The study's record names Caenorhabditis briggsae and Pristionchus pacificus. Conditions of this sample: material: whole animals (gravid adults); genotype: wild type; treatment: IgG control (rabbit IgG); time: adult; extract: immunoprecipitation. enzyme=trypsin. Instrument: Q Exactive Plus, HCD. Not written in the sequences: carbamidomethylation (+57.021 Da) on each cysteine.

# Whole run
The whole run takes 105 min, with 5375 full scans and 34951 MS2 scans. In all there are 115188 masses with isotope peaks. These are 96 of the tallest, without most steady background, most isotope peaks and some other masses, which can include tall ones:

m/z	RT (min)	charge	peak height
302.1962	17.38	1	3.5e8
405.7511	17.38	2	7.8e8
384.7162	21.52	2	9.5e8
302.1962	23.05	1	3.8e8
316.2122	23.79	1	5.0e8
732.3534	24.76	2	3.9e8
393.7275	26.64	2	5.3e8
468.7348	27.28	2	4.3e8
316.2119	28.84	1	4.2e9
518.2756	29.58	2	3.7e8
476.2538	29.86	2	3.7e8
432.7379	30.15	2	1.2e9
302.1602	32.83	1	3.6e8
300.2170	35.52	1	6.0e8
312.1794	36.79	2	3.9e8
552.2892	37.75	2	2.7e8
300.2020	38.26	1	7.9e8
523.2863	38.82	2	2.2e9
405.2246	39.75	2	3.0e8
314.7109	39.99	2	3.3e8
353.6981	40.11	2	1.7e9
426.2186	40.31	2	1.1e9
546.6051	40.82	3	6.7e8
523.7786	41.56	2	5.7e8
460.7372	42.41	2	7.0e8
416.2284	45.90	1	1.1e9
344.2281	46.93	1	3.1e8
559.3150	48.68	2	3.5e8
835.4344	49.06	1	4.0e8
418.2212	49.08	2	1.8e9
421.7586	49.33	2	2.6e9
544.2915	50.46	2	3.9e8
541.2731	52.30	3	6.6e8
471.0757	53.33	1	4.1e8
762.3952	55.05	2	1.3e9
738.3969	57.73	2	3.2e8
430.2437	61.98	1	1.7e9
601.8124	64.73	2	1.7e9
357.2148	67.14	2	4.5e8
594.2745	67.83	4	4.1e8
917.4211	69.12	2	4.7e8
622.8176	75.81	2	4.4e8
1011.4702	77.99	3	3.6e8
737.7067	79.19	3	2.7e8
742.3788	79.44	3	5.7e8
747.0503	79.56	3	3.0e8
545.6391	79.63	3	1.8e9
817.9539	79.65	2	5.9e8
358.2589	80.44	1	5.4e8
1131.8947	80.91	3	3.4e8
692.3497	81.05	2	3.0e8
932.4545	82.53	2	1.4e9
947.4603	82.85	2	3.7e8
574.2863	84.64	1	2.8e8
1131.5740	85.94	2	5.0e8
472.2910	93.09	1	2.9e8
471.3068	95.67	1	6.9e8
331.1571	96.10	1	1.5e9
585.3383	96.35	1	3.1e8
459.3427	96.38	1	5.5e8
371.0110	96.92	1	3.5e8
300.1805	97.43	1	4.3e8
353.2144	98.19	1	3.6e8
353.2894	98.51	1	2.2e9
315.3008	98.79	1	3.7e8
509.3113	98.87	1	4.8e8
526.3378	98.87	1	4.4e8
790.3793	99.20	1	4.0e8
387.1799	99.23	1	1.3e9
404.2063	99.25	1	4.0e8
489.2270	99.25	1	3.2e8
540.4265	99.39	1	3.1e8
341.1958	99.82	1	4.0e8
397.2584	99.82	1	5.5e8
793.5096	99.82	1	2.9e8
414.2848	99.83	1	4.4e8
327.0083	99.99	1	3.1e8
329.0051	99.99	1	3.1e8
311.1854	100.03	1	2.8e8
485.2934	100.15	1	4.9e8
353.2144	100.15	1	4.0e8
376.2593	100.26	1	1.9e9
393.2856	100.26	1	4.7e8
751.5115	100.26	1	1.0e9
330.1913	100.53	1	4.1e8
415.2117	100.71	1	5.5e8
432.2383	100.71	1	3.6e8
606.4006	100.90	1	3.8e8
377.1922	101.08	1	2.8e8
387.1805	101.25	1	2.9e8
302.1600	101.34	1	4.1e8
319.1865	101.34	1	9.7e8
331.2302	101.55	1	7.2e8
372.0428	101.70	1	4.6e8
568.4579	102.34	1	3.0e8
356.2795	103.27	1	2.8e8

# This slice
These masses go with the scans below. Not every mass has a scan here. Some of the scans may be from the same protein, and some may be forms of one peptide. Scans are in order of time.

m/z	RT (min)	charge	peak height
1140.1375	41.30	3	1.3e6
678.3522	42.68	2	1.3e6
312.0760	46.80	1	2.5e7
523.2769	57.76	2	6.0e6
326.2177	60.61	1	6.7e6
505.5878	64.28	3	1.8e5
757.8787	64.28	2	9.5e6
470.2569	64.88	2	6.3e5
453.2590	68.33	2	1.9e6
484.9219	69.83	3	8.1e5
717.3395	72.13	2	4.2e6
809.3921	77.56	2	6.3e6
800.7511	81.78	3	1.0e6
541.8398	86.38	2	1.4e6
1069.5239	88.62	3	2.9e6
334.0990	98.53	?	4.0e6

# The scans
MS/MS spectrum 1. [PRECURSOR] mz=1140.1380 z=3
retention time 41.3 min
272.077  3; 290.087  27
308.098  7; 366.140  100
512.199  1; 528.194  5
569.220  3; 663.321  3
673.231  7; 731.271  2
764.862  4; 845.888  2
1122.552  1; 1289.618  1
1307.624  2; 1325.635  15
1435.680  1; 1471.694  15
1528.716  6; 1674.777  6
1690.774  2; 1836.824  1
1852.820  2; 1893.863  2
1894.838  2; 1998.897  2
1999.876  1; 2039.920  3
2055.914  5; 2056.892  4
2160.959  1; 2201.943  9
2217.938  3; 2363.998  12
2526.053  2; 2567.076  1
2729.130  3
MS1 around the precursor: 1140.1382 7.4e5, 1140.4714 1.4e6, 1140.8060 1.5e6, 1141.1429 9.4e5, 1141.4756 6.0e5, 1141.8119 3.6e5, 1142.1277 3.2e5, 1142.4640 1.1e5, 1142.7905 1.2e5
Shortlist: no confident match

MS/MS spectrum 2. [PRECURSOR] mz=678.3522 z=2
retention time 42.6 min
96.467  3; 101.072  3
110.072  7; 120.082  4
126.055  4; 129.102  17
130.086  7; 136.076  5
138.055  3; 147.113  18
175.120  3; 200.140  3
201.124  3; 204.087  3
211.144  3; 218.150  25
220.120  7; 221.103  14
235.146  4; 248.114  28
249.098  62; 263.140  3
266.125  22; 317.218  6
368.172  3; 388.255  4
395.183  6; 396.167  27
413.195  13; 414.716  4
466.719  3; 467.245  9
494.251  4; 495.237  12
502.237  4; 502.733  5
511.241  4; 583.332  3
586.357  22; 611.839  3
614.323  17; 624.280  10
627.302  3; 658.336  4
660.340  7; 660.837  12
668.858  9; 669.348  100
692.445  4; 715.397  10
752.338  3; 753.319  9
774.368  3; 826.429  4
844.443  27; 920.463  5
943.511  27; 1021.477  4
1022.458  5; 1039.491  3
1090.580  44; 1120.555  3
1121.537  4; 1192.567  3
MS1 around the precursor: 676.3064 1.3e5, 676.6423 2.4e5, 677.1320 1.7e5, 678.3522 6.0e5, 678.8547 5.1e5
Shortlist:
  QHFVEEPTAVAK [0.99]
Protein: Trap-2 (WBGene00098766, A0A2A6BJW5, Pristionchus pacificus)
Annotation:
147.113,y1
218.150,y2
317.218,y3
388.255,y4
586.357,y6
715.397,y7
844.443,y8
943.511,y9
1090.580,y10
614.323,y11^2
266.125,b2
413.195,b3
1039.491,b9
129.102,y1-18
130.086,y1-17
200.140,y2-18
201.124,y2-17
826.429,y8-18
248.114,b2-18
249.098,b2-17
395.183,b3-18
396.167,b3-17
494.251,b4-18
495.237,b4-17
624.280,b5-17
752.338,b6-18
753.319,b6-17
1021.477,b9-18
1022.458,b9-17
511.241,b9-18^2
1121.537,b10-17
1192.567,b11-17
101.072,a1
669.348,prec-18^2
110.072,imm. H
120.082,imm. F

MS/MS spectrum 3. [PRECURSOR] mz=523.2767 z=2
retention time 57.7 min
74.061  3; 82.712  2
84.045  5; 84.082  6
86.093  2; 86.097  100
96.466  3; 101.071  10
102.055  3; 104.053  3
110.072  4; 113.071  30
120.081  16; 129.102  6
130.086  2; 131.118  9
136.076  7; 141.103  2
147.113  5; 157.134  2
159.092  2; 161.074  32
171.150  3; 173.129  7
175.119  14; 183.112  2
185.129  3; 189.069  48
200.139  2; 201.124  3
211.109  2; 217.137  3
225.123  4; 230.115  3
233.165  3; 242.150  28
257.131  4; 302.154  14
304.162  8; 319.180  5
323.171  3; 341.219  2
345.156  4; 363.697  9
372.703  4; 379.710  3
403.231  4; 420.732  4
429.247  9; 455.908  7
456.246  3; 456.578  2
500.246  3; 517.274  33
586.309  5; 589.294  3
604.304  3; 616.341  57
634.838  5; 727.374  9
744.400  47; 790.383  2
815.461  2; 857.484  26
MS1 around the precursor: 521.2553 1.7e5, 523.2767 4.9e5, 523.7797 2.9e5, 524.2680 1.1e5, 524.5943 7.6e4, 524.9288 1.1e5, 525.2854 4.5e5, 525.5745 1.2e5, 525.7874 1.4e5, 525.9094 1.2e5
Shortlist:
  GMLQVNVER [0.99]
Protein: Trap-2 (WBGene00098766, A0A2A6BJW5, Pristionchus pacificus)
Annotation:
175.119,y1
304.162,y2
403.231,y3
517.274,y4
616.341,y5
744.400,y6
372.703,y6^2
857.484,y7
429.247,y7^2
189.069,b2
302.154,b3
500.246,y4-17
727.374,y6-17
363.697,y6-18^2
420.732,y7-17^2
161.074,a2
242.150,int LQ
341.219,int LQV
84.045,imm. E-18
86.097,imm. L/I
101.071,imm. Q
102.055,imm. E
104.053,imm. M

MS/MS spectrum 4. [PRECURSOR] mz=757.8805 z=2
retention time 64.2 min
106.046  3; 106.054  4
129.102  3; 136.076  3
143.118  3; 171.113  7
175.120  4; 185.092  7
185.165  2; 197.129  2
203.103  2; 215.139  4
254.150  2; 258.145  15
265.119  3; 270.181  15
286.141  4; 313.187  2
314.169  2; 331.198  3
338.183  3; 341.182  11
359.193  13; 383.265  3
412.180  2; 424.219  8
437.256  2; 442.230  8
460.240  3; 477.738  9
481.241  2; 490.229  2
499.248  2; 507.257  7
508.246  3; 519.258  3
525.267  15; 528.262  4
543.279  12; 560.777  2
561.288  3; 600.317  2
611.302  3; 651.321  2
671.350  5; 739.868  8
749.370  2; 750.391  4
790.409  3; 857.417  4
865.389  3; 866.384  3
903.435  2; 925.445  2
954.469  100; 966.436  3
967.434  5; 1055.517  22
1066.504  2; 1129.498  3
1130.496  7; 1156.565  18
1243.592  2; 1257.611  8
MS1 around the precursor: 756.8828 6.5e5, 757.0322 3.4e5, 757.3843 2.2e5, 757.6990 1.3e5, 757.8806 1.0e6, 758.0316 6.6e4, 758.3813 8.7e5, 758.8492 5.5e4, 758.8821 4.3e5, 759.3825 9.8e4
Shortlist:
  SGLTTTPGEAYVYR [0.99]
Protein: Trap-2 (WBGene00098766, A0A2A6BJW5, Pristionchus pacificus)
Annotation:
175.120,y1
338.183,y2
437.256,y3
600.317,y4
671.350,y5
857.417,y7
954.469,y8
477.738,y8^2
1055.517,y9
528.262,y9^2
1156.565,y10
1257.611,y11
258.145,b3
359.193,b4
460.240,b5
561.288,b6
519.258,y9-18^2
341.182,b4-18
442.230,b5-18
543.279,b6-18
331.198,a4
749.370,prec-17^2
143.118,int GL-28
171.113,int GL
185.092,int TT-18
197.129,int LT-18
203.103,int TT
215.139,int LT
136.076,imm. Y

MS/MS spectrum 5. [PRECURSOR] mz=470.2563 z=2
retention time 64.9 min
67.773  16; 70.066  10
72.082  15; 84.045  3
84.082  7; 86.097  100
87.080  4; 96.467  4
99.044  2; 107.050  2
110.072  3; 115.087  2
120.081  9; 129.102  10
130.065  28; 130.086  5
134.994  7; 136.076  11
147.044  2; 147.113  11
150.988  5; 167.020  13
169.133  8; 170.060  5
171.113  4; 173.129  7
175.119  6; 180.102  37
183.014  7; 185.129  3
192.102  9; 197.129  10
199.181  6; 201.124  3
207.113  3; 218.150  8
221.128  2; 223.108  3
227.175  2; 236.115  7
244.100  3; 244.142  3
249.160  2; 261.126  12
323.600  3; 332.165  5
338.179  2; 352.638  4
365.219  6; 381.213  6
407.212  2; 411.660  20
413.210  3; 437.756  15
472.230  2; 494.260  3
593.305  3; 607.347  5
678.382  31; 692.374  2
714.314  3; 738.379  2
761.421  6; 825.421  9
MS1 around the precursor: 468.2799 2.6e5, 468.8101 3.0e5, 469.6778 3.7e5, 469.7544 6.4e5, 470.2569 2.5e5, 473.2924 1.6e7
Shortlist:
  LM[Oxidation]ALEFAK picked at isotope +1 [0.50]
  LM[Oxidation]AIEFAK picked at isotope +1 [0.50]
Leucine and isoleucine cannot be told apart here.
Protein: G protein-coupled receptor (WBGene00280003, A0A8R1UVZ9, Pristionchus pacificus)
Annotation (best match):
147.113,y1
218.150,y2
365.219,y3
494.260,y4
607.347,y5
678.382,y6
825.421,y7
413.210,y7^2
261.126,b2
332.165,b3
129.102,y1-18
130.086,y1-17
201.124,y2-17
761.421,y7-64
381.213,y7-64^2
197.129,b2-64
437.756,prec-64^2
84.045,imm. E-18
84.082,imm. K-17
86.097,imm. L/I
120.081,imm. F

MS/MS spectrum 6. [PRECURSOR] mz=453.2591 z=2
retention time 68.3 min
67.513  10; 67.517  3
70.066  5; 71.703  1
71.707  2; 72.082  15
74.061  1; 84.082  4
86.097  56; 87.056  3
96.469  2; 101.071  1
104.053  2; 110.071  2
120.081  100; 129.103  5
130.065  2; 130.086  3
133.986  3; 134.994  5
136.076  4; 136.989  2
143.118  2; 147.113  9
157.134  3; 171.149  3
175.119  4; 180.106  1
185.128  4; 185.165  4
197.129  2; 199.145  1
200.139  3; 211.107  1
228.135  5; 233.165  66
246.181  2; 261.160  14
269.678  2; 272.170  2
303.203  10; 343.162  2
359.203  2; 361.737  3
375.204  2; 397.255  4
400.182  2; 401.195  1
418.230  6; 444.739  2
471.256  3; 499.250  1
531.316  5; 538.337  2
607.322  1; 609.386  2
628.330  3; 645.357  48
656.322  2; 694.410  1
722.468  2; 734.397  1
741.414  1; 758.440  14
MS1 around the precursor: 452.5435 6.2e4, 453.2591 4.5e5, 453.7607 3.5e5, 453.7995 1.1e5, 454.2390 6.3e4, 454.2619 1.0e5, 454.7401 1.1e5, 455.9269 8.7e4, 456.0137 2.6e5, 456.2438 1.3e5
Shortlist:
  FLNIDGVK [0.99]
Protein: G protein-coupled receptor (WBGene00280003, A0A8R1UVZ9, Pristionchus pacificus)
Annotation:
147.113,y1
246.181,y2
303.203,y3
418.230,y4
531.316,y5
645.357,y6
758.440,y7
261.160,b2
375.204,b3
129.103,y1-18
130.086,y1-17
628.330,y6-17
741.414,y7-17
471.256,b4-17
233.165,a2
200.139,int LN-28
228.135,int LN
343.162,int NID
400.182,int NIDG
72.082,imm. V
84.082,imm. K-17
86.097,imm. L/I
87.056,imm. N
120.081,imm. F

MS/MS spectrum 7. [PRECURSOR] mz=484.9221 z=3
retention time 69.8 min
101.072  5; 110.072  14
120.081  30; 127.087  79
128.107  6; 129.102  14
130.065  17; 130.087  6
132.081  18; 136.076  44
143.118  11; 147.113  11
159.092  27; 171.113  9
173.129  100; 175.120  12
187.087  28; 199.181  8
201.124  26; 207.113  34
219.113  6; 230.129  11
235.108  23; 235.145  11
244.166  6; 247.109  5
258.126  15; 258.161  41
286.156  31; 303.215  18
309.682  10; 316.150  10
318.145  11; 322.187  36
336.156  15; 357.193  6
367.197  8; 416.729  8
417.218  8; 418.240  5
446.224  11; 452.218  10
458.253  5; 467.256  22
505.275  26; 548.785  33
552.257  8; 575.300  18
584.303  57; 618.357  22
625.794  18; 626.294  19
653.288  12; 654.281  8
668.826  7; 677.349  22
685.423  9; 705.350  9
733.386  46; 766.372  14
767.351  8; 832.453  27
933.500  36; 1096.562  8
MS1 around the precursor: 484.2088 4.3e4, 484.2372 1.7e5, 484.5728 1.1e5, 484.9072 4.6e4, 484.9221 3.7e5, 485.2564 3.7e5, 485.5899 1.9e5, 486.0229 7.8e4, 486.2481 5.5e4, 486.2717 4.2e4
Shortlist:
  VWAYTVDLSDRK [0.99]
Protein: G protein-coupled receptor (WBGene00280003, A0A8R1UVZ9, Pristionchus pacificus)
Annotation:
147.113,y1
303.215,y2
418.240,y3
505.275,y4
618.357,y5
309.682,y5^2
733.386,y6
367.197,y6^2
832.453,y7
416.729,y7^2
933.500,y8
467.256,y8^2
1096.562,y9
548.785,y9^2
584.303,y10^2
677.349,y11^2
286.156,b2
357.193,b3
129.102,y1-18
130.087,y1-17
458.253,y8-18^2
575.300,y10-18^2
668.826,y11-17^2
258.161,a2
173.129,int TV-28
201.124,int TV
207.113,int AY-28
230.129,int WA-28
235.108,int AY
258.126,int WA
316.150,int TVD
318.145,int AYT-18
336.156,int AYT
136.076,imm. Y
159.092,imm. W

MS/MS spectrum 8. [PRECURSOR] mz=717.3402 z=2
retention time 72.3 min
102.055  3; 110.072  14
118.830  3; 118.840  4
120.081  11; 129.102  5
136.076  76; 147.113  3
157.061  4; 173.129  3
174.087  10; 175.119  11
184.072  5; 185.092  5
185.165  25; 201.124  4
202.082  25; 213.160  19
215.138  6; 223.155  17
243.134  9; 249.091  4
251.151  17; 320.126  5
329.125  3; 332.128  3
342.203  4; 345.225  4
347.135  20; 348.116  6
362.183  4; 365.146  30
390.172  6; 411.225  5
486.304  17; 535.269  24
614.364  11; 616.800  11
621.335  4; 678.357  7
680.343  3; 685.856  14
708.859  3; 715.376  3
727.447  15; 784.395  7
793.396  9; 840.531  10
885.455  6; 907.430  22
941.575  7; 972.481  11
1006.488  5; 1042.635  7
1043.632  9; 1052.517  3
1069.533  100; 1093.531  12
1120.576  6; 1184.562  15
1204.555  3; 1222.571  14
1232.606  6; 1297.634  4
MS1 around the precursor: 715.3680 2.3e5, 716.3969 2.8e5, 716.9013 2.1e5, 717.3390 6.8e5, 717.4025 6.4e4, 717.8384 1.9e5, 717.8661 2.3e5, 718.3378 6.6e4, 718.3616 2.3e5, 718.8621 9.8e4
Shortlist:
  NSYPSTYFEAVR [0.99]
Protein: Trap-2 (WBGene00098766, A0A2A6BJW5, Pristionchus pacificus)
Annotation:
175.119,y1
345.225,y3
621.335,y5
784.395,y6
885.455,y7
972.481,y8
1069.533,y9
535.269,y9^2
1232.606,y10
616.800,y10^2
202.082,b2
365.146,b3
184.072,b2-18
347.135,b3-18
348.116,b3-17
174.087,a2
185.092,int PS
102.055,imm. E
120.081,imm. F
136.076,imm. Y

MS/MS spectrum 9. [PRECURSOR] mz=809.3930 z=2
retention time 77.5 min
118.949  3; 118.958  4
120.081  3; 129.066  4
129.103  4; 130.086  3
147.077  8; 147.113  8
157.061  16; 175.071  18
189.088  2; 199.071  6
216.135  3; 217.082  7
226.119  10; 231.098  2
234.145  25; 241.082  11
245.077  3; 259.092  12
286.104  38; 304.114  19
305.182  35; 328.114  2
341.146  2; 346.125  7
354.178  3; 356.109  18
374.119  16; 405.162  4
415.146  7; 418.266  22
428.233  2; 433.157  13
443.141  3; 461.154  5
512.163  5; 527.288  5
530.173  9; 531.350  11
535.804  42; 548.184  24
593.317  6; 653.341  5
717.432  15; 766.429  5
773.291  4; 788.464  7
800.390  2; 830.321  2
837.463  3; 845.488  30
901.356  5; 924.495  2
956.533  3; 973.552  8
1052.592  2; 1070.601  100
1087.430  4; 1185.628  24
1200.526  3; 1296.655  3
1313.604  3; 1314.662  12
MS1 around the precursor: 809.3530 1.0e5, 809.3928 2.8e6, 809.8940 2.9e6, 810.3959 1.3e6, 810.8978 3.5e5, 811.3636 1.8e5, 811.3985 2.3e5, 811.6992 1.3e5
Shortlist:
  SSEEDPQGAWLLASK [0.99]
Protein: Trap-2 (WBGene00098766, A0A2A6BJW5, Pristionchus pacificus)
Annotation:
147.113,y1
234.145,y2
305.182,y3
418.266,y4
531.350,y5
717.432,y6
788.464,y7
845.488,y8
973.552,y9
1070.601,y10
535.804,y10^2
1185.628,y11
593.317,y11^2
1314.662,y12
175.071,b2
304.114,b3
433.157,b4
548.184,b5
773.291,b7
830.321,b8
901.356,b9
1087.430,b10
1200.526,b11
1313.604,b12
129.103,y1-18
130.086,y1-17
216.135,y2-18
1052.592,y10-18
527.288,y10-17^2
1296.655,y12-18
157.061,b2-18
286.104,b3-18
415.146,b4-18
530.173,b5-18
147.077,a2
405.162,a4
800.390,prec-18^2
129.066,int GA
189.088,int SE-28
199.071,int SE-18
217.082,int SE
226.119,int PQ
231.098,int EE-28
241.082,int EE-18
245.077,int ED
259.092,int EE
328.114,int SEE-18
341.146,int DPQ
346.125,int SEE
354.178,int PQGA
356.109,int EED-18
374.119,int EED
461.154,int SEED
653.341,int PQGAWL

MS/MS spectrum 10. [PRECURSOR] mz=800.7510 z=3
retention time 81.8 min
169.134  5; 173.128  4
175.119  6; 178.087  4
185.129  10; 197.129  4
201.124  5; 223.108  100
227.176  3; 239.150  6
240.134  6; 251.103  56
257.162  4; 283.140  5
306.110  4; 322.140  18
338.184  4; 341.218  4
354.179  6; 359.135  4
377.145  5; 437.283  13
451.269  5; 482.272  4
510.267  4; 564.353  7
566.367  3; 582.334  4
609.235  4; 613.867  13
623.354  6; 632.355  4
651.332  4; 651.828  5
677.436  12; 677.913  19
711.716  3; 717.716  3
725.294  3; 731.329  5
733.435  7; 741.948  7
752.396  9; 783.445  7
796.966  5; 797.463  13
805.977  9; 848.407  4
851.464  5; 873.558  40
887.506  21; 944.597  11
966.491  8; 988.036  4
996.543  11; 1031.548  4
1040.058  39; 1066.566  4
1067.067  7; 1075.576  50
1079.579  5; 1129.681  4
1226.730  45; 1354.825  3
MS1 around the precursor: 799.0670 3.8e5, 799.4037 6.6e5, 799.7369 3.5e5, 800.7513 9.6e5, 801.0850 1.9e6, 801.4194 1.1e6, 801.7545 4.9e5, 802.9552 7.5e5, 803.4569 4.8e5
Shortlist:
  DYQELM[Oxidation]NVKLALDVEIATYR [0.50]
  EYQELMNTKLALDVEIATYR [0.10]
Another sequence also explains some of the peaks.
Annotation (best match):
175.119,y1
338.184,y2
510.267,y4
623.354,y5
752.396,y6
851.464,y7
966.491,y8
1079.579,y9
632.355,y11^2
251.103,a2

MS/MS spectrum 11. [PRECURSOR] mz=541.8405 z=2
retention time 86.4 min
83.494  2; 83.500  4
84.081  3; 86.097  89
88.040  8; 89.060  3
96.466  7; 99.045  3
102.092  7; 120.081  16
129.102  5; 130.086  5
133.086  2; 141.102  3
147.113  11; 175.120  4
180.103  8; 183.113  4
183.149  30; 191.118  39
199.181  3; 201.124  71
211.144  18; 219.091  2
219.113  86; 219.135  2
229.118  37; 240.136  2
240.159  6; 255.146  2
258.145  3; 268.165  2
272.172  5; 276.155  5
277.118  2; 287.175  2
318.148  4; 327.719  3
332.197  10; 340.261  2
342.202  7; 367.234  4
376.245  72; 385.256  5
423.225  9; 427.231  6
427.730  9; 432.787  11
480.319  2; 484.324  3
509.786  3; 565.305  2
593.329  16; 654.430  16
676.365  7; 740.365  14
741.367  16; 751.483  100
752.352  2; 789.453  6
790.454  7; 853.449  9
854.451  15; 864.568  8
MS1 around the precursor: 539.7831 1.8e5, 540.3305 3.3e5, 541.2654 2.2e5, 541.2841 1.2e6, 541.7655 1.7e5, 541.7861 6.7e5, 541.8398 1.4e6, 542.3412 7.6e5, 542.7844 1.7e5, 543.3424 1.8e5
Shortlist:
  AFLPIGVLPR [0.99]
Protein: G protein-coupled receptor (WBGene00280003, A0A8R1UVZ9, Pristionchus pacificus)
Annotation:
175.120,y1
272.172,y2
385.256,y3
484.324,y4
654.430,y6
327.719,y6^2
751.483,y7
376.245,y7^2
864.568,y8
432.787,y8^2
219.113,b2
332.197,b3
255.146,y2-17
191.118,a2
183.149,int LP-28
211.144,int LP
268.165,int PIG
367.234,int PIGV
480.319,int PIGVL
86.097,imm. L/I
120.081,imm. F
Another precursor seems to contribute: DLLM[Oxidation]GIFEK (2+, m/z 541.28): y1 147.113, b2 229.118, y2 276.155, b3 342.202, y3 423.225, y5 593.329, y6 740.365, y7 853.449

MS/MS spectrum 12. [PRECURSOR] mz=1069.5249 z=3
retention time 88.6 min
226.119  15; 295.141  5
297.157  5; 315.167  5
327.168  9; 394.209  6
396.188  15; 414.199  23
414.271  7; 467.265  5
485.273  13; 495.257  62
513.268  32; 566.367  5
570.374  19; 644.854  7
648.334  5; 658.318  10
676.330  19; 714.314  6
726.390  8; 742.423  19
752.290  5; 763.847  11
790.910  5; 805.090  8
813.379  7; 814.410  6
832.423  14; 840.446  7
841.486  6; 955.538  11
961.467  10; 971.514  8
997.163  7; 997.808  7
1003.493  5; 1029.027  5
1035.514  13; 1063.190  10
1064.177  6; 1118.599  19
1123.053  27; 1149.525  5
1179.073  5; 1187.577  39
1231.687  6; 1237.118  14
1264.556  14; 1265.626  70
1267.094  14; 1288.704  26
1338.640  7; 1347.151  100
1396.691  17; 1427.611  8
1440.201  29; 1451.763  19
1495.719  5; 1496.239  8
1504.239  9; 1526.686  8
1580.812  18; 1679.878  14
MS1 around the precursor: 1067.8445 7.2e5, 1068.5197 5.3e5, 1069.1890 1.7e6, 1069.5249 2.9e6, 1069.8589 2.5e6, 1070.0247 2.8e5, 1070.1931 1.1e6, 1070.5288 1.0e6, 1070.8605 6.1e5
Shortlist:
  TPQSVYGVEGMDYVVEYGLYNVGDRPAVK picked at isotope +1 [0.98]
Protein: Trap-2 (WBGene00098766, A0A2A6BJW5, Pristionchus pacificus)
Annotation:
414.271,y4
570.374,y5
742.423,y7
841.486,y8
955.538,y9
1118.599,y10
1231.687,y11
1288.704,y12
644.854,y12^2
1451.763,y13
726.390,y13^2
1580.812,y14
790.910,y14^2
1679.878,y15
840.446,y15^2
971.514,y17^2
1029.027,y18^2
1123.053,y20^2
1187.577,y21^2
1237.118,y22^2
1265.626,y23^2
1347.151,y24^2
1396.691,y25^2
1440.201,y26^2
1504.239,y27^2
1035.514,y28^3
327.168,b3
414.199,b4
513.268,b5
676.330,b6
832.423,b8
961.467,b9
1149.525,b11
1264.556,b12
1427.611,b13
1526.686,b14
1179.073,y21-17^2
1338.640,y24-17^2
1495.719,y27-17^2
396.188,b4-18
495.257,b5-18
658.318,b6-18
814.410,b8-18
485.273,a5
648.334,a6
1063.190,prec-18^3
226.119,int PQ
297.157,int QSV-18
315.167,int QSV

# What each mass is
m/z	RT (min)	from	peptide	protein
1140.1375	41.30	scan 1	no label	-
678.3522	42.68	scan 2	QHFVEEPTAVAK	Trap-2 (A0A2A6BJW5)
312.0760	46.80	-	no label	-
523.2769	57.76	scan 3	GMLQVNVER	Trap-2 (A0A2A6BJW5)
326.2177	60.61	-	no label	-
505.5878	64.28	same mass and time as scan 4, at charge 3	SGLTTTPGEAYVYR	Trap-2 (A0A2A6BJW5)
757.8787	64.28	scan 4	SGLTTTPGEAYVYR	Trap-2 (A0A2A6BJW5)
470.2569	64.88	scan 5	LM[Oxidation]ALEFAK picked at isotope +1 (I or L uncertain)	G protein-coupled receptor (A0A8R1UVZ9)
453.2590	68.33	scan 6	FLNIDGVK	G protein-coupled receptor (A0A8R1UVZ9)
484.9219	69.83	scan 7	VWAYTVDLSDRK	G protein-coupled receptor (A0A8R1UVZ9)
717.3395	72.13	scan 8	NSYPSTYFEAVR	Trap-2 (A0A2A6BJW5)
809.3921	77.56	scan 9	SSEEDPQGAWLLASK	Trap-2 (A0A2A6BJW5)
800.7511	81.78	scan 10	DYQELM[Oxidation]NVKLALDVEIATYR (only a guess)	-
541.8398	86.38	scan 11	AFLPIGVLPR	G protein-coupled receptor (A0A8R1UVZ9)
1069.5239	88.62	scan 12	TPQSVYGVEGMDYVVEYGLYNVGDRPAVK picked at isotope +1	Trap-2 (A0A2A6BJW5)
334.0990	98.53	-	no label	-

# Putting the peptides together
- Scans 2, 3, 4, 8, 9 and 12: 6 peptides of Trap-2 (WBGene00098766, A0A2A6BJW5, Pristionchus pacificus). These scans cover residues 117-160, 167-187, 228-241 and 280-291 of its 297 residues.
- Scans 5, 6, 7 and 11: 4 peptides of G protein-coupled receptor (WBGene00280003, A0A8R1UVZ9, Pristionchus pacificus). These scans cover residues 1054-1063, 1083-1090, 1119-1130 and 1237-1244 of its 2094 residues.